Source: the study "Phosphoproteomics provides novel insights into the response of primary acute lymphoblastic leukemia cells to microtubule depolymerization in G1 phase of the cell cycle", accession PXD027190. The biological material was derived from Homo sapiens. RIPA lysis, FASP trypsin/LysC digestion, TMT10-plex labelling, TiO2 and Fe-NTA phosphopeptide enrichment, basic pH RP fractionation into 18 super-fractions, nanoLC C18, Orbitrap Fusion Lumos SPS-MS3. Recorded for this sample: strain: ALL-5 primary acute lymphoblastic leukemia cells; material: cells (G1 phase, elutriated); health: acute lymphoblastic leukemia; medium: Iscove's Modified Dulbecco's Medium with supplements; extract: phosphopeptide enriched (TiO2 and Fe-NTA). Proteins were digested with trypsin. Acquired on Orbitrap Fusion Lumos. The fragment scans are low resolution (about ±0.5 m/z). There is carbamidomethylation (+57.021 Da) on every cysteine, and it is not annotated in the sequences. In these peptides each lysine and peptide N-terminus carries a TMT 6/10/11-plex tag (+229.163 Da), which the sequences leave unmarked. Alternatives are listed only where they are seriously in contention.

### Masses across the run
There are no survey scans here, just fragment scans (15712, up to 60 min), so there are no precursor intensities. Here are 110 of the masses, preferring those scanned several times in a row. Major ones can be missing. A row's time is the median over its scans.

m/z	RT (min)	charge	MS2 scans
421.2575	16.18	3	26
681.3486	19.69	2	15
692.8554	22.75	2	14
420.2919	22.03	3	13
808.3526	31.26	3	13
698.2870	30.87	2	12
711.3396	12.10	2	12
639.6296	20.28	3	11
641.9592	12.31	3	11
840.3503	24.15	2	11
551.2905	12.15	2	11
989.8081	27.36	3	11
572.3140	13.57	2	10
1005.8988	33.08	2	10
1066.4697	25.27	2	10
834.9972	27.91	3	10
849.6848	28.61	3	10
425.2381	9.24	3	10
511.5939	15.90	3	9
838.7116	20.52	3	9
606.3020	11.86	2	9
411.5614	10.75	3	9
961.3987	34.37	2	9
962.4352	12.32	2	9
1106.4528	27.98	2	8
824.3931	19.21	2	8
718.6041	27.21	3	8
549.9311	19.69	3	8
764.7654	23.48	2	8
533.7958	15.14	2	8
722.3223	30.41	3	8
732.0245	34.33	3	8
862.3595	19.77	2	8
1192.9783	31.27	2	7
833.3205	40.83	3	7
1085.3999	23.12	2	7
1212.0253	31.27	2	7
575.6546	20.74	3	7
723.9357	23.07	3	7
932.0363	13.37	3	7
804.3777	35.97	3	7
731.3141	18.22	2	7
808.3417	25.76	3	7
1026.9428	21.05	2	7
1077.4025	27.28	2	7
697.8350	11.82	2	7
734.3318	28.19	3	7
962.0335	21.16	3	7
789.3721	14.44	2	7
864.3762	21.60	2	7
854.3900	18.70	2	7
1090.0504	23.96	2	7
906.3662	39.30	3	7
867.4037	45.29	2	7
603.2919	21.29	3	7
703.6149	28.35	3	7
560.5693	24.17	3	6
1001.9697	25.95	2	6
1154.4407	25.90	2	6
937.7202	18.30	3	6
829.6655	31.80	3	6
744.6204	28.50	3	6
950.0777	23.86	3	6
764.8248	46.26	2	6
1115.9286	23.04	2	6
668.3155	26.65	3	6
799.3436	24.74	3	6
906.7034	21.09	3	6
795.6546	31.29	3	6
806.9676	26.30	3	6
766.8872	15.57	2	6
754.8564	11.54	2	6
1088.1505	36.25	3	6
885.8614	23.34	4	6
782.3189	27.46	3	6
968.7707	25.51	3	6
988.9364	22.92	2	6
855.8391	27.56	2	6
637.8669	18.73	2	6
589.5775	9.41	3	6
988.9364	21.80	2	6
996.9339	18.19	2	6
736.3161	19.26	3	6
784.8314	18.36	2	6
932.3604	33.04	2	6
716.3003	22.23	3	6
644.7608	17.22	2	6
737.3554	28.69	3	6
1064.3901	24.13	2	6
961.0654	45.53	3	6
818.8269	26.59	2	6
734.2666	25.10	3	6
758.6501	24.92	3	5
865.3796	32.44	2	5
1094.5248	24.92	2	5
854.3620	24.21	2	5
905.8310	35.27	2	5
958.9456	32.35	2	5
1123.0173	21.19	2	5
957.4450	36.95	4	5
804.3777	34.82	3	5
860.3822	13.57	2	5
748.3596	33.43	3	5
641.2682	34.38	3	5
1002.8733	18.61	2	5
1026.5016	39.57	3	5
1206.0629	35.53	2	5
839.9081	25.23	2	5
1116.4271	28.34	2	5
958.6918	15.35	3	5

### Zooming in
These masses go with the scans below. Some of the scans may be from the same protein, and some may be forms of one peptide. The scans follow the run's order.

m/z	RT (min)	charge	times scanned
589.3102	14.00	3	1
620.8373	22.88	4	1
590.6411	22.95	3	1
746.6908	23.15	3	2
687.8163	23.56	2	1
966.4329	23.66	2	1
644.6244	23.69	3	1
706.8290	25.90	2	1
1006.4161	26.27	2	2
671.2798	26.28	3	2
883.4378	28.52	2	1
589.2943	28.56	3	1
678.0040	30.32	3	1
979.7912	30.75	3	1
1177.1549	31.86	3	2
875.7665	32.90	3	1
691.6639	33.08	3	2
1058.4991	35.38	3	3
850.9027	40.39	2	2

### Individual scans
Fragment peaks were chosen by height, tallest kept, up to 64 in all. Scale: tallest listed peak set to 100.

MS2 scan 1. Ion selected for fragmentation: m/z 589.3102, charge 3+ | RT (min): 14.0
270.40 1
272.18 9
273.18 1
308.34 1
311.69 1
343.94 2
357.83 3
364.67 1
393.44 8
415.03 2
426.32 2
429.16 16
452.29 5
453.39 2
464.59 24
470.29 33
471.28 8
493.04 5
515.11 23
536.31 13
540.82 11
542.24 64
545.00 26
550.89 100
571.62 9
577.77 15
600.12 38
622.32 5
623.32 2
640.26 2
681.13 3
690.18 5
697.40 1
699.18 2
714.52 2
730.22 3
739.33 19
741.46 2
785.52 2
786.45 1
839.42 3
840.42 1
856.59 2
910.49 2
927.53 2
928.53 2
Putative peptide: RAASVAAATTS[+79.9663]PTPR (prob. 95%)
Annotation:
270.40 1 none
272.18 9 y2+
273.18 1 none
308.34 1 none
311.69 1 none
343.94 2 none
357.83 3 b5++
364.67 1 none
393.44 8 b6++
415.03 2 none
426.32 2 none
429.16 16 b7++ or a2+
452.29 5 y4-H2O+
453.39 2 y4-H2O+ isotope
464.59 24 b8++
470.29 33 y4+
471.28 8 y4+ isotope
493.04 5 none
515.11 23 b9++
536.31 13 none
540.82 11 none
542.24 64 none
545.00 26 none
550.89 100 none
571.62 9 none
577.77 15 none
600.12 38 b11-H3PO4++
622.32 5 none
623.32 2 none
640.26 2 y6-H3PO4+
681.13 3 none
690.18 5 none
697.40 1 none
699.18 2 b13-H3PO4++
714.52 2 none
730.22 3 none
739.33 19 b13-NH3++ or b13-H2O++
741.46 2 y7-H3PO4+
785.52 2 none
786.45 1 none
839.42 3 y7+
840.42 1 y7+ isotope
856.59 2 b7+
910.49 2 none
927.53 2 b8+
928.53 2 none

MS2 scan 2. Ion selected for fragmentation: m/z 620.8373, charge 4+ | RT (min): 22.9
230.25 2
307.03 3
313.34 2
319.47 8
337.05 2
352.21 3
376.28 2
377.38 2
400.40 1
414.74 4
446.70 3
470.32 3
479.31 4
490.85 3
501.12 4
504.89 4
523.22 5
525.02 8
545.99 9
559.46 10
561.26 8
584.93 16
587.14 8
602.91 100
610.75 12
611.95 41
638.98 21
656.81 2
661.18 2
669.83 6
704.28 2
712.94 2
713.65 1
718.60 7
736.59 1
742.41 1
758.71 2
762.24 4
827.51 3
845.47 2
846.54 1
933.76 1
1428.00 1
Putative peptide: SLEQASLSPLGDRRPST[+79.9663]K (prob. 50%); alternatively SLEQASLSPLGDRRPS[+79.9663]TK (prob. 50%)
These differ only in where the modification sits.
Annotation for the leading candidate:
230.25 2 none
307.03 3 none
313.34 2 none
319.47 8 none
337.05 2 none
352.21 3 none
376.28 2 y1+
377.38 2 none
400.40 1 none
414.74 4 none
446.70 3 none
470.32 3 none
479.31 4 y10+++
490.85 3 none
501.12 4 none
504.89 4 none
523.22 5 none
525.02 8 none
545.99 9 y12+++
559.46 10 b3+
561.26 8 none
584.93 16 y7++
587.14 8 none
602.91 100 none
610.75 12 none
611.95 41 none
638.98 21 none
656.81 2 b11++
661.18 2 none
669.83 6 none
704.28 2 none
712.94 2 none
713.65 1 none
718.60 7 y10++
736.59 1 none
742.41 1 none
758.71 2 none
762.24 4 y11++
827.51 3 b6-H2O+
845.47 2 b6+
846.54 1 b6+ isotope
933.76 1 none
1428.00 1 none

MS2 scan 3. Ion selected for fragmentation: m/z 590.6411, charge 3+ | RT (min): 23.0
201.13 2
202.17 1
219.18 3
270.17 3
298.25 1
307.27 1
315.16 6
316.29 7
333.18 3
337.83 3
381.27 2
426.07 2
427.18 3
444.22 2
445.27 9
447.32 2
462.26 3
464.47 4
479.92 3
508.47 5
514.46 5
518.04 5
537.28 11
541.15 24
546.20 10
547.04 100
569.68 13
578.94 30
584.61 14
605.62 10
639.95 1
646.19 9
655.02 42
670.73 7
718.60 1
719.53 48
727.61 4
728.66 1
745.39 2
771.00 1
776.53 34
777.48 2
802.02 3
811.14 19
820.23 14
Putative peptide: KSPSS[+79.9663]PSVENSI (prob. 70%); alternatively KS[+79.9663]PSSPSVENSI (prob. 15%); alternatively KSPS[+79.9663]SPSVENSI (prob. 15%)
These differ only in where the modification sits.
Annotation for the leading candidate:
201.13 2 y2-H2O+
202.17 1 none
219.18 3 y2+
270.17 3 none
298.25 1 none
307.27 1 none
315.16 6 y3-H2O+
316.29 7 none
333.18 3 y3+
337.83 3 b2++
381.27 2 none
426.07 2 none
427.18 3 none
444.22 2 none
445.27 9 y4-NH3+
447.32 2 none
462.26 3 y4+
464.47 4 b5-H3PO4++
479.92 3 none
508.47 5 none
514.46 5 none
518.04 5 none
537.28 11 none
541.15 24 none
546.20 10 none
547.04 100 none
569.68 13 none
578.94 30 none
584.61 14 parent-H2O+++
605.62 10 b7++
639.95 1 none
646.19 9 none
655.02 42 b8++
670.73 7 b9-H3PO4++
718.60 1 none
719.53 48 b9++
727.61 4 b10-H3PO4++
728.66 1 none
745.39 2 y7+
771.00 1 none
776.53 34 b10++
777.48 2 none
802.02 3 none
811.14 19 b11-H2O++
820.23 14 b11++

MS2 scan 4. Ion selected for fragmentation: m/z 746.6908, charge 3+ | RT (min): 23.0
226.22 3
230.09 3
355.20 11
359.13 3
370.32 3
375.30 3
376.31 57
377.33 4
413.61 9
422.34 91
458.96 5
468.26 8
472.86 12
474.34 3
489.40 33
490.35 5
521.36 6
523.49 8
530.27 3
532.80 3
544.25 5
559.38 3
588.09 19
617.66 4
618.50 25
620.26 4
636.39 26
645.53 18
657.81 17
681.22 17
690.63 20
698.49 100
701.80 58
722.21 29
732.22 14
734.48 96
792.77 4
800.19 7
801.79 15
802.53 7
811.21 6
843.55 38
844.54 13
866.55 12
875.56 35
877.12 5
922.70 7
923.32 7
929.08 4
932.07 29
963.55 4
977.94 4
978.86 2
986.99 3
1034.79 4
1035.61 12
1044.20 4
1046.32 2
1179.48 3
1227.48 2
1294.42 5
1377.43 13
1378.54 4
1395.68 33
Putative peptide: AS[+79.9663]PAPDDTDDTPQELK (prob. 99%)
Annotation:
226.22 3 none
230.09 3 none
355.20 11 none
359.13 3 none
370.32 3 b2-H3PO4+
375.30 3 none
376.31 57 y1+
377.33 4 y1+ isotope
413.61 9 none
422.34 91 y5++
458.96 5 none
468.26 8 b2+
472.86 12 y6++
474.34 3 none
489.40 33 y2+
490.35 5 y2+ isotope
521.36 6 none
523.49 8 none
530.27 3 none
532.80 3 b8++
544.25 5 none
559.38 3 none
588.09 19 y8++
617.66 4 none
618.50 25 y3+
620.26 4 none
636.39 26 b4+
645.53 18 none
657.81 17 none
681.22 17 none
690.63 20 none
698.49 100 b11++
701.80 58 none
722.21 29 none
732.22 14 none
734.48 96 none
792.77 4 none
800.19 7 none
801.79 15 y12++ or b13-H2O++
802.53 7 none
811.21 6 none
843.55 38 y5+
844.54 13 y5+ isotope
866.55 12 b14-H2O++
875.56 35 b14++
877.12 5 y14-H2O++
922.70 7 none
923.32 7 none
929.08 4 none
932.07 29 b15++
963.55 4 b7+
977.94 4 none
978.86 2 none
986.99 3 none
1034.79 4 none
1035.61 12 none
1044.20 4 none
1046.32 2 none
1179.48 3 b9+
1227.48 2 none
1294.42 5 b10+
1377.43 13 none
1378.54 4 none
1395.68 33 b11+

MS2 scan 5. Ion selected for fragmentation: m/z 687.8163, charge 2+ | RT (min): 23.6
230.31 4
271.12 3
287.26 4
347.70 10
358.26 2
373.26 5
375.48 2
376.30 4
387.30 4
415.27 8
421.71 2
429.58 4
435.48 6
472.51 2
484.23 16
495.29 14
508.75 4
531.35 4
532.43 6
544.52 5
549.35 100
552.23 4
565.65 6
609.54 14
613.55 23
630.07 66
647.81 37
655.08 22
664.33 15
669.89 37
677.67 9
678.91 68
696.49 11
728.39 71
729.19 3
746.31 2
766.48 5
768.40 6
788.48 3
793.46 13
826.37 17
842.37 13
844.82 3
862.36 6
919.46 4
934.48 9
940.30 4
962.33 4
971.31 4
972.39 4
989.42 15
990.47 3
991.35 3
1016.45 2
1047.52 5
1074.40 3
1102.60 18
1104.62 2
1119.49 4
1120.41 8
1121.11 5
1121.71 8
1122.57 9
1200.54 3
Putative peptide: GQS[+79.9663]EDNFLR (prob. 99%)
Annotation:
230.31 4 none
271.12 3 y2-NH3+
287.26 4 b1+
347.70 10 none
358.26 2 none
373.26 5 none
375.48 2 none
376.30 4 none
387.30 4 a2+
415.27 8 b2+
421.71 2 none
429.58 4 none
435.48 6 none
472.51 2 none
484.23 16 b3-H3PO4+
495.29 14 none
508.75 4 none
531.35 4 y4-H2O+
532.43 6 none
544.52 5 none
549.35 100 y4+
552.23 4 none
565.65 6 none
609.54 14 none
613.55 23 none
630.07 66 none
647.81 37 none
655.08 22 none
664.33 15 y5+
669.89 37 none
677.67 9 none
678.91 68 parent-H2O++
696.49 11 none
728.39 71 b5-H3PO4+
729.19 3 b5-H3PO4+ isotope
746.31 2 none
766.48 5 none
768.40 6 none
788.48 3 none
793.46 13 y6+
826.37 17 b5+
842.37 13 b6-H3PO4+
844.82 3 none
862.36 6 y7-H3PO4+
919.46 4 none
934.48 9 none
940.30 4 b6+
962.33 4 none
971.31 4 none
972.39 4 none
989.42 15 b7-H3PO4+
990.47 3 none
991.35 3 none
1016.45 2 none
1047.52 5 none
1074.40 3 none
1102.60 18 b8-H3PO4+
1104.62 2 none
1119.49 4 none
1120.41 8 none
1121.11 5 none
1121.71 8 none
1122.57 9 none
1200.54 3 b8+

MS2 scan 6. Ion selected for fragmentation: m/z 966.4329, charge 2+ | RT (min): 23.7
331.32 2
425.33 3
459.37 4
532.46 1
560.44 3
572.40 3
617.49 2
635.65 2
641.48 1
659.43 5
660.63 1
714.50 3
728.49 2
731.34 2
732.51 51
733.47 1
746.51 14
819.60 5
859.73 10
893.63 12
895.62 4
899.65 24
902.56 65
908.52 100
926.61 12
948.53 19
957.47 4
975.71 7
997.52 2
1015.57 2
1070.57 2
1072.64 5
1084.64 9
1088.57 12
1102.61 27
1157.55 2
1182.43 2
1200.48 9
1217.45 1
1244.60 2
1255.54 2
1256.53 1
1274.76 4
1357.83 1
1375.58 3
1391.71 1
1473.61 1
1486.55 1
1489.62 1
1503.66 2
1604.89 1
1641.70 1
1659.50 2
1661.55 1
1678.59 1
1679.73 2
Putative peptide: TQTGDSS[+79.9663]SISSFSYR (prob. 55%); alternatively TQTGDSSS[+79.9663]ISSFSYR (prob. 40%)
These differ only in where the modification sits.
Annotation for the leading candidate:
331.32 2 b1+
425.33 3 y3+
459.37 4 b2+
532.46 1 a3+
560.44 3 b3+
572.40 3 y4+
617.49 2 b4+
635.65 2 none
641.48 1 none
659.43 5 y5+
660.63 1 none
714.50 3 b5-H2O+
728.49 2 none
731.34 2 none
732.51 51 b5+
733.47 1 b5+ isotope
746.51 14 y6+
819.60 5 b6+
859.73 10 y7+
893.63 12 none
895.62 4 none
899.65 24 none
902.56 65 none
908.52 100 none
926.61 12 none
948.53 19 none
957.47 4 parent-H2O++
975.71 7 b8-H3PO4+
997.52 2 none
1015.57 2 y9-H3PO4+
1070.57 2 none
1072.64 5 none
1084.64 9 none
1088.57 12 b9-H3PO4+
1102.61 27 y10-H3PO4+
1157.55 2 none
1182.43 2 none
1200.48 9 y10+
1217.45 1 none
1244.60 2 none
1255.54 2 b10-H2O+
1256.53 1 b10-H2O+ isotope
1274.76 4 y12-H3PO4+
1357.83 1 none
1375.58 3 y13-H3PO4+
1391.71 1 none
1473.61 1 none
1486.55 1 none
1489.62 1 none
1503.66 2 none
1604.89 1 none
1641.70 1 none
1659.50 2 none
1661.55 1 none
1678.59 1 none
1679.73 2 none

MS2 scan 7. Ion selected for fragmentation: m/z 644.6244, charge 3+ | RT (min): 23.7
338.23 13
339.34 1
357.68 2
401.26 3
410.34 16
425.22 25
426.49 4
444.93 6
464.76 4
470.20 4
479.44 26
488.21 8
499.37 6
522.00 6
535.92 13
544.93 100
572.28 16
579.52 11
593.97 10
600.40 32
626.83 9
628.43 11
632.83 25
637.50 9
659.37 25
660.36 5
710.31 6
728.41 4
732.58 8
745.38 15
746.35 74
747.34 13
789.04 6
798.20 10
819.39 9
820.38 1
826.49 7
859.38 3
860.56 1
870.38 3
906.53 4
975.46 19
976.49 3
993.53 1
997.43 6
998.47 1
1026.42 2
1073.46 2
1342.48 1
Putative peptide: TQTGDSSS[+79.9663]ISSFSYR (prob. 80%); alternatively TQTGDSS[+79.9663]SISSFSYR (prob. 10%)
These differ only in where the modification sits.
Annotation for the leading candidate:
338.23 13 y2+
339.34 1 none
357.68 2 none
401.26 3 none
410.34 16 b6++
425.22 25 y3+
426.49 4 none
444.93 6 b7-H2O++
464.76 4 y8-H3PO4++
470.20 4 none
479.44 26 none
488.21 8 b8-H3PO4++
499.37 6 none
522.00 6 none
535.92 13 none
544.93 100 b9-H3PO4++
572.28 16 y4+
579.52 11 none
593.97 10 b9++
600.40 32 b4-NH3+ or y10++
626.83 9 none
628.43 11 b10-H2O++
632.83 25 none
637.50 9 b10++
659.37 25 y5+
660.36 5 y5+ isotope
710.31 6 none
728.41 4 none
732.58 8 none
745.38 15 b12-H2O++
746.35 74 y6+
747.34 13 y6+ isotope
789.04 6 b13-H2O++
798.20 10 b13++
819.39 9 b6+
820.38 1 b6+ isotope
826.49 7 none
859.38 3 y7+
860.56 1 y7+ isotope
870.38 3 b14-H2O++
906.53 4 b7+
975.46 19 b8-H3PO4+
976.49 3 b8-H3PO4+ isotope
993.53 1 none
997.43 6 none
998.47 1 none
1026.42 2 y8+
1073.46 2 b8+
1342.48 1 none

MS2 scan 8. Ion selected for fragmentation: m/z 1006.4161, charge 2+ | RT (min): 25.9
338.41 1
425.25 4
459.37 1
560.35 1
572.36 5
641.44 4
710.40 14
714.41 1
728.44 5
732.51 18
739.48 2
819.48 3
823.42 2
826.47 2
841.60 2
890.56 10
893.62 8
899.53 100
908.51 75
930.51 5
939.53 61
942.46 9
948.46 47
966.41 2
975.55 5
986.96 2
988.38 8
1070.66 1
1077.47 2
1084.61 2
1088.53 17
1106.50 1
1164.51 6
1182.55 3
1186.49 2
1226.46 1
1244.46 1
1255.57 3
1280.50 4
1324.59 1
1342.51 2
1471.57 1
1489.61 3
Putative peptide: TQTGDSSS[+79.9663]ISS[+79.9663]FSYR (prob. 45%); alternatively TQTGDSSS[+79.9663]IS[+79.9663]SFSYR (prob. 25%); alternatively TQTGDSS[+79.9663]SISS[+79.9663]FSYR (prob. 15%); alternatively TQTGDSS[+79.9663]SIS[+79.9663]SFSYR (prob. 10%)
These differ only in where the modification sits.
Annotation for the leading candidate:
338.41 1 none
425.25 4 y3+
459.37 1 b2+
560.35 1 b3+
572.36 5 y4+
641.44 4 y5-H3PO4+
710.40 14 none
714.41 1 b5-H2O+
728.44 5 y6-H3PO4+
732.51 18 b5+
739.48 2 none
819.48 3 b6+
823.42 2 none
826.47 2 y6+
841.60 2 none
890.56 10 none
893.62 8 none
899.53 100 none
908.51 75 none
930.51 5 none
939.53 61 y7+
942.46 9 none
948.46 47 none
966.41 2 none
975.55 5 b8-H3PO4+
986.96 2 none
988.38 8 none
1070.66 1 none
1077.47 2 none
1084.61 2 none
1088.53 17 b9-H3PO4+ or y8-H2O+
1106.50 1 none
1164.51 6 none
1182.55 3 y10-H3PO4+
1186.49 2 none
1226.46 1 none
1244.46 1 none
1255.57 3 b10-H2O+
1280.50 4 y10+
1324.59 1 none
1342.51 2 none
1471.57 1 none
1489.61 3 b12-H3PO4+

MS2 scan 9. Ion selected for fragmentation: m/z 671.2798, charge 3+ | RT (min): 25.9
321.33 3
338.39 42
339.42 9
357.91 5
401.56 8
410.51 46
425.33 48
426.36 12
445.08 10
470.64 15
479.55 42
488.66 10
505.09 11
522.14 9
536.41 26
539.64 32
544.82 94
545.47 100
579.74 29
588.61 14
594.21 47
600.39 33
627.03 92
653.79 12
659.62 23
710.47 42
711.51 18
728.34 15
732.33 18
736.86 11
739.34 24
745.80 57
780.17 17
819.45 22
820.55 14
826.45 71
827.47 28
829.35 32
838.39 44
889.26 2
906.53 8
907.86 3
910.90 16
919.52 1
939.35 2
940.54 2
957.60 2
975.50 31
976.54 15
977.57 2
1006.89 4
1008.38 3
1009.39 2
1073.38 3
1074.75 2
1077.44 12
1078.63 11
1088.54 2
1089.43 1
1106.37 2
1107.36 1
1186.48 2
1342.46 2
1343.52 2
Putative peptide: TQTGDSSS[+79.9663]ISSFS[+79.9663]YR (prob. 40%); alternatively TQTGDSSS[+79.9663]ISS[+79.9663]FSYR (prob. 25%); alternatively TQTGDSSS[+79.9663]IS[+79.9663]SFSYR (prob. 5%); alternatively TQTGDSS[+79.9663]SISSFS[+79.9663]YR (prob. 5%)
These differ only in where the modification sits.
Annotation for the leading candidate:
321.33 3 none
338.39 42 y2+
339.42 9 none
357.91 5 none
401.56 8 none
410.51 46 none
425.33 48 none
426.36 12 none
445.08 10 none
470.64 15 y7++
479.55 42 none
488.66 10 b8-H3PO4++
505.09 11 y3+
522.14 9 none
536.41 26 none
539.64 32 none
544.82 94 b9-H3PO4++ or y8-H2O++
545.47 100 none
579.74 29 none
588.61 14 b10-H3PO4++ or y9-H2O++
594.21 47 b9++
600.39 33 b4-NH3+
627.03 92 none
653.79 12 none
659.62 23 none
710.47 42 none
711.51 18 none
728.34 15 y6-H3PO4+ or y13-H3PO4++
732.33 18 b5+
736.86 11 none
739.34 24 y5+
745.80 57 none
780.17 17 none
819.45 22 b6+
820.55 14 b6+ isotope
826.45 71 y6+
827.47 28 y6+ isotope
829.35 32 none
838.39 44 none
889.26 2 none
906.53 8 b7+
907.86 3 none
910.90 16 none
919.52 1 none
939.35 2 y7+
940.54 2 none
957.60 2 none
975.50 31 b8-H3PO4+
976.54 15 b8-H3PO4+ isotope
977.57 2 none
1006.89 4 none
1008.38 3 y8-H3PO4+
1009.39 2 y8-H3PO4+ isotope
1073.38 3 b8+
1074.75 2 none
1077.44 12 none
1078.63 11 none
1088.54 2 none
1089.43 1 none
1106.37 2 y8+
1107.36 1 y8+ isotope
1186.48 2 b9+
1342.46 2 none
1343.52 2 none

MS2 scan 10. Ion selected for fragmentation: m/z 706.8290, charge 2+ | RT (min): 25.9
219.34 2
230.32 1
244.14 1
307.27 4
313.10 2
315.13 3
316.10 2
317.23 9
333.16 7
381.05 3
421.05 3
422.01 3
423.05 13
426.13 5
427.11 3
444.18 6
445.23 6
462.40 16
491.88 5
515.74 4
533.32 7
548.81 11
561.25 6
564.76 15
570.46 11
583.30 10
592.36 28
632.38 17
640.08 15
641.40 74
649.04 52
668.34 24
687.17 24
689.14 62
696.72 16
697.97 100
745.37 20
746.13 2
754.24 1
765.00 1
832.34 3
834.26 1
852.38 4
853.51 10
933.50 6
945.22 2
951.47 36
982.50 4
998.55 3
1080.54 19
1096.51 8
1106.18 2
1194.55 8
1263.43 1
Putative peptide: S[+79.9663]PSSPSVENSI (prob. 45%); alternatively SPSS[+79.9663]PSVENSI (prob. 25%); alternatively SPS[+79.9663]SPSVENSI (prob. 25%)
These differ only in where the modification sits.
Annotation for the leading candidate:
219.34 2 y2+
230.32 1 none
244.14 1 none
307.27 4 none
313.10 2 none
315.13 3 y3-H2O+
316.10 2 none
317.23 9 none
333.16 7 y3+
381.05 3 none
421.05 3 none
422.01 3 none
423.05 13 none
426.13 5 none
427.11 3 none
444.18 6 y4-H2O+
445.23 6 none
462.40 16 y4+
491.88 5 none
515.74 4 none
533.32 7 none
548.81 11 none
561.25 6 y5+
564.76 15 none
570.46 11 b4-H3PO4+
583.30 10 none
592.36 28 none
632.38 17 none
640.08 15 none
641.40 74 none
649.04 52 none
668.34 24 b4+
687.17 24 none
689.14 62 none
696.72 16 none
697.97 100 parent-H2O++
745.37 20 y7+
746.13 2 none
754.24 1 none
765.00 1 none
832.34 3 y8+
834.26 1 none
852.38 4 b6+
853.51 10 b7-H3PO4+
933.50 6 b7-H2O+
945.22 2 none
951.47 36 b7+
982.50 4 b8-H3PO4+
998.55 3 y10-H2O+
1080.54 19 b8+
1096.51 8 b9-H3PO4+
1106.18 2 none
1194.55 8 b9+
1263.43 1 none

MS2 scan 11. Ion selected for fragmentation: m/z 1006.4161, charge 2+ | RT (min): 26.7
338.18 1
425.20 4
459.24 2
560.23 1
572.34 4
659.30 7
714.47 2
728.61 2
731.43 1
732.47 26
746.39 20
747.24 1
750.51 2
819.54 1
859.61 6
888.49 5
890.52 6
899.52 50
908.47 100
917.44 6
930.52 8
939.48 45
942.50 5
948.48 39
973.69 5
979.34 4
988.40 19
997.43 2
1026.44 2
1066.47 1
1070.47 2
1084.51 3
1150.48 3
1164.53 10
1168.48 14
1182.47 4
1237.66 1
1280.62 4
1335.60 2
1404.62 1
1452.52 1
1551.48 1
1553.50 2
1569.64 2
Putative peptide: TQTGDSS[+79.9663]S[+79.9663]ISSFSYR (prob. 80%); alternatively TQTGDS[+79.9663]SS[+79.9663]ISSFSYR (prob. 15%)
These differ only in where the modification sits.
Annotation for the leading candidate:
338.18 1 y2+
425.20 4 y3+
459.24 2 none
560.23 1 none
572.34 4 y4+
659.30 7 y5+
714.47 2 b5-H2O+
728.61 2 none
731.43 1 none
732.47 26 b5+
746.39 20 y6+
747.24 1 y6+ isotope
750.51 2 none
819.54 1 b6+
859.61 6 y7+
888.49 5 b7-H3PO4+
890.52 6 none
899.52 50 none
908.47 100 none
917.44 6 none
930.52 8 none
939.48 45 none
942.50 5 none
948.48 39 none
973.69 5 none
979.34 4 none
988.40 19 none
997.43 2 parent-H2O++
1026.44 2 y8+
1066.47 1 none
1070.47 2 none
1084.51 3 none
1150.48 3 none
1164.53 10 none
1168.48 14 b9-H3PO4+
1182.47 4 y10-H3PO4+
1237.66 1 none
1280.62 4 y10+
1335.60 2 b10-H2O+
1404.62 1 none
1452.52 1 none
1551.48 1 none
1553.50 2 none
1569.64 2 b12-H2O+

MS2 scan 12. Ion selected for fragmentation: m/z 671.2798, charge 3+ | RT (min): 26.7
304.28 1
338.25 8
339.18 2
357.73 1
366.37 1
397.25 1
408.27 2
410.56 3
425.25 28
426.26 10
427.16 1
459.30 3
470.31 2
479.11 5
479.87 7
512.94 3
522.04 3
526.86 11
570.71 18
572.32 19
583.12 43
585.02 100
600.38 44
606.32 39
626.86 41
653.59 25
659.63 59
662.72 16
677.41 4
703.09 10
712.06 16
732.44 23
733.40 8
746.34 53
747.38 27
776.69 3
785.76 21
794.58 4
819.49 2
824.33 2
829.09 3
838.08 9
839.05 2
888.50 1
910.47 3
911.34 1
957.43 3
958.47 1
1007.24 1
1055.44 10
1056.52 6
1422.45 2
Putative peptide: TQTGDSS[+79.9663]S[+79.9663]ISSFSYR (prob. 80%); alternatively TQTGDS[+79.9663]SS[+79.9663]ISSFSYR (prob. 10%)
These differ only in where the modification sits.
Annotation for the leading candidate:
304.28 1 none
338.25 8 y2+
339.18 2 none
357.73 1 none
366.37 1 none
397.25 1 none
408.27 2 none
410.56 3 none
425.25 28 y3+
426.26 10 y3+ isotope
427.16 1 none
459.30 3 b2+
470.31 2 none
479.11 5 none
479.87 7 none
512.94 3 none
522.04 3 none
526.86 11 none
570.71 18 none
572.32 19 y4+
583.12 43 none
585.02 100 b9-H3PO4++
600.38 44 b4-NH3+
606.32 39 none
626.86 41 none
653.59 25 none
659.63 59 none
662.72 16 none
677.41 4 b10++
703.09 10 none
712.06 16 b11-H2O++
732.44 23 b5+
733.40 8 b5+ isotope
746.34 53 y6+
747.38 27 y6+ isotope
776.69 3 none
785.76 21 b12-H2O++ or b12-NH3++
794.58 4 b12++
819.49 2 b6+
824.33 2 none
829.09 3 b13-H2O++
838.08 9 b13++
839.05 2 none
888.50 1 b7-H3PO4+
910.47 3 b14-H2O++
911.34 1 none
957.43 3 none
958.47 1 none
1007.24 1 none
1055.44 10 b8-H3PO4+
1056.52 6 b8-H3PO4+ isotope
1422.45 2 none

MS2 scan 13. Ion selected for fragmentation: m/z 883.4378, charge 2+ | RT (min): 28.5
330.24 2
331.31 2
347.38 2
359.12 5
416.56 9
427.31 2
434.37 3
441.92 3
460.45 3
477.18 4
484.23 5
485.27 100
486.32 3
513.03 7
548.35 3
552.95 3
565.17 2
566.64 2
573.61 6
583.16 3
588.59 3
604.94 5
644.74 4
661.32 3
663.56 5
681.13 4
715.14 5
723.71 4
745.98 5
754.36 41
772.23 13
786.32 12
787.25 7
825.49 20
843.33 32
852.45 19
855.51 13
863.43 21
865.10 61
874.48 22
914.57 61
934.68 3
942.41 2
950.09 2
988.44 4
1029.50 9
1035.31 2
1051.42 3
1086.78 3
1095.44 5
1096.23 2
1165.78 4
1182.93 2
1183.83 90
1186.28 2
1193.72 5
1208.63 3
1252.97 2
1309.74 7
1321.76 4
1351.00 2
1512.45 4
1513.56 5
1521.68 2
Putative peptide: EGS[+79.9663]PGDQAAALLTAR (prob. 99%)
Annotation:
330.24 2 y3-NH3+
331.31 2 none
347.38 2 y3+
359.12 5 b1+
416.56 9 b2+
427.31 2 none
434.37 3 none
441.92 3 none
460.45 3 y4+
477.18 4 none
484.23 5 none
485.27 100 b3-H3PO4+
486.32 3 b3-H3PO4+ isotope
513.03 7 none
548.35 3 none
552.95 3 none
565.17 2 none
566.64 2 none
573.61 6 y5+
583.16 3 b3+
588.59 3 none
604.94 5 none
644.74 4 none
661.32 3 none
663.56 5 none
681.13 4 none
715.14 5 none
723.71 4 none
745.98 5 none
754.36 41 b6-H3PO4+
772.23 13 none
786.32 12 y8+
787.25 7 y8+ isotope
825.49 20 none
843.33 32 none
852.45 19 b6+
855.51 13 none
863.43 21 none
865.10 61 none
874.48 22 parent-H2O++
914.57 61 y9+
934.68 3 none
942.41 2 none
950.09 2 none
988.44 4 none
1029.50 9 y10+
1035.31 2 none
1051.42 3 b8+
1086.78 3 y11+
1095.44 5 b10-H3PO4+
1096.23 2 none
1165.78 4 y12-H2O+
1182.93 2 none
1183.83 90 y12+
1186.28 2 none
1193.72 5 b10+
1208.63 3 b11-H3PO4+
1252.97 2 none
1309.74 7 y14-H3PO4+
1321.76 4 b12-H3PO4+
1351.00 2 none
1512.45 4 none
1513.56 5 none
1521.68 2 none

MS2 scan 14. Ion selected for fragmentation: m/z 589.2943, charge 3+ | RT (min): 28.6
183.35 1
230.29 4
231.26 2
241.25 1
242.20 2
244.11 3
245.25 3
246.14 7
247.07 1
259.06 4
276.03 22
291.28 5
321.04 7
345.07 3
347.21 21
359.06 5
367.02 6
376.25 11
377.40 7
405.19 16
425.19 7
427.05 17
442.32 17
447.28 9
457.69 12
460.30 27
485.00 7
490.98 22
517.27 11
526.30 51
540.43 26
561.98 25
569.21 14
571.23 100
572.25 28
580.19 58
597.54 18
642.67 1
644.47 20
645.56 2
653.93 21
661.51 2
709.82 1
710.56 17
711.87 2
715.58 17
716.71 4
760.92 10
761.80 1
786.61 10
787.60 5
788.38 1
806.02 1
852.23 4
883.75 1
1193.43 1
Same neutral mass as scan 13, at another charge and at about the same time. Shared peaks include scan 13's y3+, y4+ and y8+.
Putative peptide: EGS[+79.9663]PGDQAAALLTAR (prob. 99%)
Annotation:
183.35 1 none
230.29 4 none
231.26 2 none
241.25 1 none
242.20 2 none
244.11 3 none
245.25 3 none
246.14 7 y2+
247.07 1 none
259.06 4 none
276.03 22 none
291.28 5 none
321.04 7 none
345.07 3 none
347.21 21 y3+
359.06 5 none
367.02 6 none
376.25 11 none
377.40 7 none
405.19 16 none
425.19 7 none
427.05 17 none
442.32 17 none
447.28 9 none
457.69 12 y9++
460.30 27 y4+
485.00 7 none
490.98 22 b7++
517.27 11 b8-H2O++
526.30 51 b8++
540.43 26 none
561.98 25 b9++
569.21 14 none
571.23 100 none
572.25 28 none
580.19 58 none
597.54 18 b10++
642.67 1 none
644.47 20 y6+
645.56 2 y6+ isotope
653.93 21 b11++
661.51 2 b12-H3PO4++
709.82 1 none
710.56 17 b12++
711.87 2 none
715.58 17 y7+
716.71 4 y7+ isotope
760.92 10 b13++
761.80 1 none
786.61 10 y8+
787.60 5 none
788.38 1 none
806.02 1 none
852.23 4 none
883.75 1 none
1193.43 1 none

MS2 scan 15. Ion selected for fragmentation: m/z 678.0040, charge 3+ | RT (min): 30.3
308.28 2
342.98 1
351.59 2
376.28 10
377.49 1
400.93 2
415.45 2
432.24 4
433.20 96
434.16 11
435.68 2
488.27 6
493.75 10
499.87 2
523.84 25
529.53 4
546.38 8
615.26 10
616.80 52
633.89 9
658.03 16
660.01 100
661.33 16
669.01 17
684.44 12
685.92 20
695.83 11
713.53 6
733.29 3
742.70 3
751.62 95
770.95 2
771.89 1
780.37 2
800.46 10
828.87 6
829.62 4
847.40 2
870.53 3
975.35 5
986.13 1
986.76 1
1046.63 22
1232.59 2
Putative peptide: CTELNQAWSS[+79.9663]LGK (prob. 95%)
Annotation:
308.28 2 y4-H3PO4++
342.98 1 none
351.59 2 y5-H3PO4++
376.28 10 y1+
377.49 1 none
400.93 2 y5++
415.45 2 none
432.24 4 none
433.20 96 y2+
434.16 11 y2+ isotope
435.68 2 none
488.27 6 b6++
493.75 10 y6++
499.87 2 none
523.84 25 b7++
529.53 4 none
546.38 8 y3+
615.26 10 y4-H3PO4+
616.80 52 b8++
633.89 9 none
658.03 16 y10-H3PO4++
660.01 100 b9++
661.33 16 none
669.01 17 none
684.44 12 none
685.92 20 none
695.83 11 none
713.53 6 y4+
733.29 3 b4+
742.70 3 none
751.62 95 b11-H3PO4++
770.95 2 none
771.89 1 none
780.37 2 none
800.46 10 y5+
828.87 6 b12++
829.62 4 none
847.40 2 b5+
870.53 3 none
975.35 5 b6+
986.13 1 none
986.76 1 none
1046.63 22 b7+
1232.59 2 b8+

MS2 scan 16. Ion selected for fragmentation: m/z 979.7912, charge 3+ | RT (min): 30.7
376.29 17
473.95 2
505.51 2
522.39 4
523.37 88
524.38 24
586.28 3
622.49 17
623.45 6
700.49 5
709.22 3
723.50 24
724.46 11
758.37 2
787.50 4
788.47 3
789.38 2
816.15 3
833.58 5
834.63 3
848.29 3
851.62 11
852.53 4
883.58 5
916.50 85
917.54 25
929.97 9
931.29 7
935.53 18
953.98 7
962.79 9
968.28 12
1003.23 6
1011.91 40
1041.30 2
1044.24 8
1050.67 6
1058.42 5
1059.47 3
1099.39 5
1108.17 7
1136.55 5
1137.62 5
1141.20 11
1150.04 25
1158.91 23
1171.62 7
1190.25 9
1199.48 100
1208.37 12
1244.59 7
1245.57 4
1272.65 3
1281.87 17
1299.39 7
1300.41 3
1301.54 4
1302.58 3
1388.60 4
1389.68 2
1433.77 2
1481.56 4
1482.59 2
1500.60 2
Putative peptide: VEQNSEPCAGSSSES[+79.9663]DLQTVFK (prob. 40%); alternatively VEQNSEPCAGSSS[+79.9663]ESDLQTVFK (prob. 25%); alternatively VEQNSEPCAGSS[+79.9663]SESDLQTVFK (prob. 25%); alternatively VEQNSEPCAGS[+79.9663]SSESDLQTVFK (prob. 5%)
These differ only in where the modification sits.
Annotation for the leading candidate:
376.29 17 y1+
473.95 2 none
505.51 2 none
522.39 4 none
523.37 88 y2+
524.38 24 y2+ isotope
586.28 3 b3+
622.49 17 y3+
623.45 6 y3+ isotope
700.49 5 b4+
709.22 3 none
723.50 24 y4+
724.46 11 y4+ isotope
758.37 2 none
787.50 4 b5+
788.47 3 b5+ isotope
789.38 2 none
816.15 3 none
833.58 5 y5-H2O+
834.63 3 y5-H2O+ isotope
848.29 3 none
851.62 11 y5+
852.53 4 y5+ isotope
883.58 5 none
916.50 85 b6+
917.54 25 b6+ isotope
929.97 9 b15++
931.29 7 none
935.53 18 none
953.98 7 y15-H2O++
962.79 9 y16-H3PO4++ or y15++
968.28 12 none
1003.23 6 none
1011.91 40 y16++
1041.30 2 none
1044.24 8 b17++
1050.67 6 none
1058.42 5 none
1059.47 3 none
1099.39 5 none
1108.17 7 b18++
1136.55 5 none
1137.62 5 none
1141.20 11 none
1150.04 25 none
1158.91 23 b19++ or b20-H3PO4++
1171.62 7 none
1190.25 9 none
1199.48 100 b20-H2O++
1208.37 12 b20++
1244.59 7 b9+
1245.57 4 b9+ isotope
1272.65 3 b21-H2O++
1281.87 17 b21++
1299.39 7 none
1300.41 3 none
1301.54 4 b10+
1302.58 3 b10+ isotope
1388.60 4 b11+
1389.68 2 b11+ isotope
1433.77 2 none
1481.56 4 none
1482.59 2 none
1500.60 2 none

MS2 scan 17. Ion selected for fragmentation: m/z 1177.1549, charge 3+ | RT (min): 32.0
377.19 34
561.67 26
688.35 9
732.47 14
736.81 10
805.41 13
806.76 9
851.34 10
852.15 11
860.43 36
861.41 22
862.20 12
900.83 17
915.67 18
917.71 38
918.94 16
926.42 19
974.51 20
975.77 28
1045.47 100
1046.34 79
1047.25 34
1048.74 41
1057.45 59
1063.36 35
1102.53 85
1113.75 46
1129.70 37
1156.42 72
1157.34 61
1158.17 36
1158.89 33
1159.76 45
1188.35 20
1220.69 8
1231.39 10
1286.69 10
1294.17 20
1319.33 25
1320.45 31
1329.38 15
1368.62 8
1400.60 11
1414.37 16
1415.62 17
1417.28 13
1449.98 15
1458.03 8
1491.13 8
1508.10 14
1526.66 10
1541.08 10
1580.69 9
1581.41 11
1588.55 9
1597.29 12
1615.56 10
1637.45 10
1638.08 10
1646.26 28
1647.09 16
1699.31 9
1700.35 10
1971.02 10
Putative peptide: FPSGNQGGAGPSQGSGGGTGGS[+79.9663]VYTEDNDDDLYG (prob. 75%); alternatively FPSGNQGGAGPSQGSGGGT[+79.9663]GGSVYTEDNDDDLYG (prob. 5%)
These differ only in where the modification sits.
Annotation for the leading candidate:
377.19 34 b1+
561.67 26 none
688.35 9 none
732.47 14 b5+
736.81 10 none
805.41 13 none
806.76 9 none
851.34 10 none
852.15 11 none
860.43 36 b6+
861.41 22 b6+ isotope
862.20 12 none
900.83 17 none
915.67 18 none
917.71 38 none
918.94 16 none
926.42 19 y8+
974.51 20 b8+
975.77 28 none
1045.47 100 b9+
1046.34 79 b9+ isotope
1047.25 34 none
1048.74 41 none
1057.45 59 b23-H3PO4++
1063.36 35 none
1102.53 85 b10+
1113.75 46 none
1129.70 37 none
1156.42 72 y10+
1157.34 61 y10+ isotope
1158.17 36 none
1158.89 33 none
1159.76 45 none
1188.35 20 none
1220.69 8 none
1231.39 10 none
1286.69 10 b12+
1294.17 20 none
1319.33 25 y11+
1320.45 31 none
1329.38 15 none
1368.62 8 none
1400.60 11 y12-H2O+
1414.37 16 none
1415.62 17 none
1417.28 13 b28++
1449.98 15 none
1458.03 8 none
1491.13 8 none
1508.10 14 none
1526.66 10 none
1541.08 10 none
1580.69 9 b31-H2O++
1581.41 11 none
1588.55 9 none
1597.29 12 b32-H3PO4++
1615.56 10 none
1637.45 10 b32-H2O++
1638.08 10 none
1646.26 28 b32++
1647.09 16 none
1699.31 9 none
1700.35 10 none
1971.02 10 none

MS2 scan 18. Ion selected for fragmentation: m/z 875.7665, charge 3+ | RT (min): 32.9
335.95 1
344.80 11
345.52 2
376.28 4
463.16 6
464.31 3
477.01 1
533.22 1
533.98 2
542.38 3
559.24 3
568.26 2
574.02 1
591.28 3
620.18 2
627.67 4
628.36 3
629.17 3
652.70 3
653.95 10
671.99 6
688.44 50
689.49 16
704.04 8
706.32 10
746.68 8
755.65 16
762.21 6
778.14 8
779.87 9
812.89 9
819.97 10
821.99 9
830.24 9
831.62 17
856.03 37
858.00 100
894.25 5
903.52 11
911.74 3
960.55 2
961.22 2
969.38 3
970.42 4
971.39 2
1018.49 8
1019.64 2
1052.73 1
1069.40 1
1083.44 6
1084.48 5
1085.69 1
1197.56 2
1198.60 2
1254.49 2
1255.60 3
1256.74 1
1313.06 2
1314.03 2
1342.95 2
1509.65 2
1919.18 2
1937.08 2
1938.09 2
Putative peptide: SELFYTLNGSS[+79.9663]VDSQPQSK (prob. 60%); alternatively SELFYTLNGS[+79.9663]SVDSQPQSK (prob. 40%)
These differ only in where the modification sits.
Annotation for the leading candidate:
335.95 1 none
344.80 11 y4++
345.52 2 none
376.28 4 y1+
463.16 6 y2+
464.31 3 none
477.01 1 none
533.22 1 none
533.98 2 none
542.38 3 none
559.24 3 b3+
568.26 2 none
574.02 1 none
591.28 3 y3+
620.18 2 none
627.67 4 b9++
628.36 3 none
629.17 3 none
652.70 3 none
653.95 10 none
671.99 6 none
688.44 50 y4+
689.49 16 y4+ isotope
704.04 8 none
706.32 10 b4+
746.68 8 none
755.65 16 b12-H3PO4++
762.21 6 none
778.14 8 none
779.87 9 y13-H3PO4++
812.89 9 b13-H3PO4++
819.97 10 none
821.99 9 none
830.24 9 y14-H3PO4++
831.62 17 none
856.03 37 b14-H3PO4++
858.00 100 none
894.25 5 none
903.52 11 y6+
911.74 3 y15-H3PO4++
960.55 2 none
961.22 2 none
969.38 3 none
970.42 4 b6+
971.39 2 b6+ isotope
1018.49 8 y7+
1019.64 2 y7+ isotope
1052.73 1 none
1069.40 1 none
1083.44 6 b7+
1084.48 5 b7+ isotope
1085.69 1 none
1197.56 2 b8+
1198.60 2 none
1254.49 2 none
1255.60 3 none
1256.74 1 none
1313.06 2 none
1314.03 2 none
1342.95 2 none
1509.65 2 b12-H3PO4+
1919.18 2 none
1937.08 2 b16-H3PO4+
1938.09 2 b16-H3PO4+ isotope

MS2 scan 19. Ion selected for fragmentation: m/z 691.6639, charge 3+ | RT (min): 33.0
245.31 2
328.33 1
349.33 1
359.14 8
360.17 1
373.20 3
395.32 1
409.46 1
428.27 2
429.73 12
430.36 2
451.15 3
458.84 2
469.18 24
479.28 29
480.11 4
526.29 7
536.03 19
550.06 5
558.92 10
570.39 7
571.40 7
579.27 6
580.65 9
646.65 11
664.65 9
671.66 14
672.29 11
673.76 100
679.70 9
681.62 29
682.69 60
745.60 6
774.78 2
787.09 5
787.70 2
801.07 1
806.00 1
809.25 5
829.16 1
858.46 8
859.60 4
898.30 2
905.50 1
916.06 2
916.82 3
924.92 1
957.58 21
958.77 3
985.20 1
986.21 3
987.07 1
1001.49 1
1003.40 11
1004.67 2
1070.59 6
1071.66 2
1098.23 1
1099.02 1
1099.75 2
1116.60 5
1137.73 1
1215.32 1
Putative peptide: SGLEELVLSEM[+15.9949]NS[+79.9663]PSR (prob. 98%)
Annotation:
245.31 2 none
328.33 1 none
349.33 1 none
359.14 8 y3+
360.17 1 y3+ isotope
373.20 3 none
395.32 1 none
409.46 1 none
428.27 2 y4-H3PO4+
429.73 12 b6++
430.36 2 none
451.15 3 none
458.84 2 y7++
469.18 24 none
479.28 29 b7++
480.11 4 none
526.29 7 y4+
536.03 19 b8++
550.06 5 none
558.92 10 y9++
570.39 7 b9-H2O++
571.40 7 none
579.27 6 b9++
580.65 9 none
646.65 11 none
664.65 9 y11++
671.66 14 none
672.29 11 none
673.76 100 none
679.70 9 none
681.62 29 none
682.69 60 none
745.60 6 none
774.78 2 none
787.09 5 none
787.70 2 none
801.07 1 none
806.00 1 none
809.25 5 b13-H3PO4++
829.16 1 none
858.46 8 b6+
859.60 4 b6+ isotope
898.30 2 none
905.50 1 y8-H3PO4+
916.06 2 none
916.82 3 none
924.92 1 none
957.58 21 b7+
958.77 3 b7+ isotope
985.20 1 none
986.21 3 none
987.07 1 none
1001.49 1 none
1003.40 11 y8+
1004.67 2 none
1070.59 6 b8+
1071.66 2 b8+ isotope
1098.23 1 none
1099.02 1 none
1099.75 2 none
1116.60 5 y9+
1137.73 1 none
1215.32 1 none

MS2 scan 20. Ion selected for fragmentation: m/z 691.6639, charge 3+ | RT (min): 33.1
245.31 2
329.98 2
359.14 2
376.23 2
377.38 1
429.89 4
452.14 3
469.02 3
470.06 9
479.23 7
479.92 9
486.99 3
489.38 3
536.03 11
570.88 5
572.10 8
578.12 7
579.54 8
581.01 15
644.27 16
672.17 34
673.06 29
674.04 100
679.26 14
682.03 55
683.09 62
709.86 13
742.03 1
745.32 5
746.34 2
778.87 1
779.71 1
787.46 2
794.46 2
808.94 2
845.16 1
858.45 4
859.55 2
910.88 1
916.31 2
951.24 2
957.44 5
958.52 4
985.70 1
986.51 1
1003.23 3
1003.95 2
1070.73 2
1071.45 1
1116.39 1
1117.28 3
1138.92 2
Same precursor as scan 19 and at about the same time. Recurring here: that scan's b6+, b7+, b8+, b8++, b9++, y3+, y8+ and y9+.
Putative peptide: SGLEELVLSEM[+15.9949]NS[+79.9663]PSR (prob. 90%)
Annotation:
245.31 2 none
329.98 2 none
359.14 2 y3+
376.23 2 none
377.38 1 none
429.89 4 none
452.14 3 none
469.02 3 none
470.06 9 none
479.23 7 none
479.92 9 none
486.99 3 none
489.38 3 none
536.03 11 b8++
570.88 5 none
572.10 8 none
578.12 7 none
579.54 8 b9++
581.01 15 none
644.27 16 b10++
672.17 34 none
673.06 29 none
674.04 100 none
679.26 14 none
682.03 55 none
683.09 62 none
709.86 13 none
742.03 1 none
745.32 5 b5+
746.34 2 b5+ isotope
778.87 1 none
779.71 1 none
787.46 2 y6+
794.46 2 none
808.94 2 none
845.16 1 none
858.45 4 b6+
859.55 2 b6+ isotope
910.88 1 none
916.31 2 none
951.24 2 none
957.44 5 b7+
958.52 4 none
985.70 1 none
986.51 1 none
1003.23 3 y8+
1003.95 2 none
1070.73 2 b8+
1071.45 1 none
1116.39 1 y9+
1117.28 3 none
1138.92 2 none

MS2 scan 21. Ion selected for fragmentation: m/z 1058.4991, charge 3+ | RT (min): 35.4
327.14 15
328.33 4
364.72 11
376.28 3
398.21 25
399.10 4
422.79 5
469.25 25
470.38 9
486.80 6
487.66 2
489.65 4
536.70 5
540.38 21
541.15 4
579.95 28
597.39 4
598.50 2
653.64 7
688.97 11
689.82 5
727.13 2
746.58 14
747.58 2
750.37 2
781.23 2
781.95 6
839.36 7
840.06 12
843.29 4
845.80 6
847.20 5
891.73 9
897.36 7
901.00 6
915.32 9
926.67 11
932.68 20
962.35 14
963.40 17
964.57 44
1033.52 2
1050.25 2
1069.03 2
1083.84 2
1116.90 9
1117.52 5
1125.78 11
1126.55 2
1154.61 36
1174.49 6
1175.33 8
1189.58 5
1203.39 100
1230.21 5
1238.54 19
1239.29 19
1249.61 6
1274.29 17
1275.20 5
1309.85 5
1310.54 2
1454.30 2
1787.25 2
Putative peptide: no confident match

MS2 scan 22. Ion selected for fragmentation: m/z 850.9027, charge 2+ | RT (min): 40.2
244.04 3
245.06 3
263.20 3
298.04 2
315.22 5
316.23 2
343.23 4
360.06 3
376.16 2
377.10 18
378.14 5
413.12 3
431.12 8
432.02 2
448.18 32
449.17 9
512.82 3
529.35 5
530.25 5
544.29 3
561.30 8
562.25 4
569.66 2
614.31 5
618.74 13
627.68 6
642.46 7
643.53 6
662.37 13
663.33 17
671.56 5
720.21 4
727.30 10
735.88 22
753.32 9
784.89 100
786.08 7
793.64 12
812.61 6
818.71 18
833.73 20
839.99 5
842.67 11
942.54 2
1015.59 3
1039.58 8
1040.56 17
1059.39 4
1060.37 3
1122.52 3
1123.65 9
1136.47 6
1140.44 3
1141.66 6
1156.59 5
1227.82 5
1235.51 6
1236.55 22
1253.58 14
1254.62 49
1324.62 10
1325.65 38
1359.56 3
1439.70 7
Putative peptide: IWLS[+79.9663]TETLANED (prob. 85%); alternatively IWLST[+79.9663]ETLANED (prob. 15%)
These differ only in where the modification sits.
Annotation for the leading candidate:
244.04 3 none
245.06 3 y2-H2O+
263.20 3 y2+
298.04 2 none
315.22 5 a1+
316.23 2 none
343.23 4 b1+
360.06 3 y3-NH3+
376.16 2 none
377.10 18 y3+
378.14 5 y3+ isotope
413.12 3 none
431.12 8 y4-NH3+
432.02 2 y4-NH3+ isotope
448.18 32 y4+
449.17 9 y4+ isotope
512.82 3 none
529.35 5 b2+
530.25 5 none
544.29 3 y5-NH3+
561.30 8 y5+
562.25 4 none
569.66 2 none
614.31 5 a3+
618.74 13 none
627.68 6 none
642.46 7 b3+
643.53 6 none
662.37 13 y6+
663.33 17 none
671.56 5 none
720.21 4 none
727.30 10 none
735.88 22 none
753.32 9 none
784.89 100 none
786.08 7 none
793.64 12 none
812.61 6 b5-H3PO4+
818.71 18 none
833.73 20 none
839.99 5 none
842.67 11 none
942.54 2 none
1015.59 3 none
1039.58 8 b6+
1040.56 17 none
1059.39 4 y9+
1060.37 3 y9+ isotope
1122.52 3 b7-H2O+
1123.65 9 none
1136.47 6 none
1140.44 3 b7+
1141.66 6 none
1156.59 5 none
1227.82 5 none
1235.51 6 b8-H2O+
1236.55 22 none
1253.58 14 b8+
1254.62 49 none
1324.62 10 b9+
1325.65 38 none
1359.56 3 none
1439.70 7 none

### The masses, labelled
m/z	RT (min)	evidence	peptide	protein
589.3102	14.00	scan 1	RAASVAAATTS[+79.9663]PTPR	ZNF652
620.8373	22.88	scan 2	SLEQASLSPLGDRRPST[+79.9663]K (site uncertain)	IPCEF1 (or a close relative)
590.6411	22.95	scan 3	KSPSS[+79.9663]PSVENSI (site uncertain)	IPCEF1 (or a close relative)
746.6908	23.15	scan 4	AS[+79.9663]PAPDDTDDTPQELK	IPCEF1 (or a close relative)
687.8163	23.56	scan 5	GQS[+79.9663]EDNFLR	ZNF652
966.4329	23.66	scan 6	TQTGDSS[+79.9663]SISSFSYR (site uncertain)	GRIPAP1
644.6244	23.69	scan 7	TQTGDSSS[+79.9663]ISSFSYR (site uncertain)	GRIPAP1
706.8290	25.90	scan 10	S[+79.9663]PSSPSVENSI (site uncertain)	IPCEF1 (or a close relative)
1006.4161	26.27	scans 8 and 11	TQTGDSS[+79.9663]S[+79.9663]ISSFSYR (site uncertain)	GRIPAP1
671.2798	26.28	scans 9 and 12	TQTGDSS[+79.9663]S[+79.9663]ISSFSYR (site uncertain)	GRIPAP1
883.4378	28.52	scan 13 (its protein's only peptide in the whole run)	EGS[+79.9663]PGDQAAALLTAR	ZNF655 (rests on one peptide)
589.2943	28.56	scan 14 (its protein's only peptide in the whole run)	EGS[+79.9663]PGDQAAALLTAR	ZNF655 (rests on one peptide)
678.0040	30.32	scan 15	CTELNQAWSS[+79.9663]LGK	SPTAN1
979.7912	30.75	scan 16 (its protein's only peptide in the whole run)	VEQNSEPCAGSSSES[+79.9663]DLQTVFK (site uncertain)	UBR7 (rests on one peptide)
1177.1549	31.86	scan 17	FPSGNQGGAGPSQGSGGGTGGS[+79.9663]VYTEDNDDDLYG (uncertain)	VCP, if the peptide is right
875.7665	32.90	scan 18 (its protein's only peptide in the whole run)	SELFYTLNGSS[+79.9663]VDSQPQSK (site uncertain)	CYLD (rests on one peptide)
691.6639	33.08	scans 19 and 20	SGLEELVLSEM[+15.9949]NS[+79.9663]PSR	GRIPAP1
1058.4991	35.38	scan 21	unassigned	-
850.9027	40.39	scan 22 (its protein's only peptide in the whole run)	IWLS[+79.9663]TETLANED (site uncertain)	MTMR10 (rests on one peptide)

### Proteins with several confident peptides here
- Scans 1 and 5: 2 peptides of Zinc finger protein 652 (ZNF652, Q9Y2D9). These scans cover residues 194-208 and 586-594 of its 606 residues.
- Scans 2, 3, 4 and 10: 4 peptides of Interactor protein for cytohesin exchange factors 1 (IPCEF1, Q8WWN9). These scans cover residues 319-336 and 410-437 of its 437 residues. Each could also come from a close relative.
- Scans 6, 7, 8, 11, 12, 19 and 20: 2 peptides of GRIP1-associated protein 1 (GRIPAP1, Q4V328). These scans cover residues 643-673 of its 841 residues. Scan 9 may belong here too.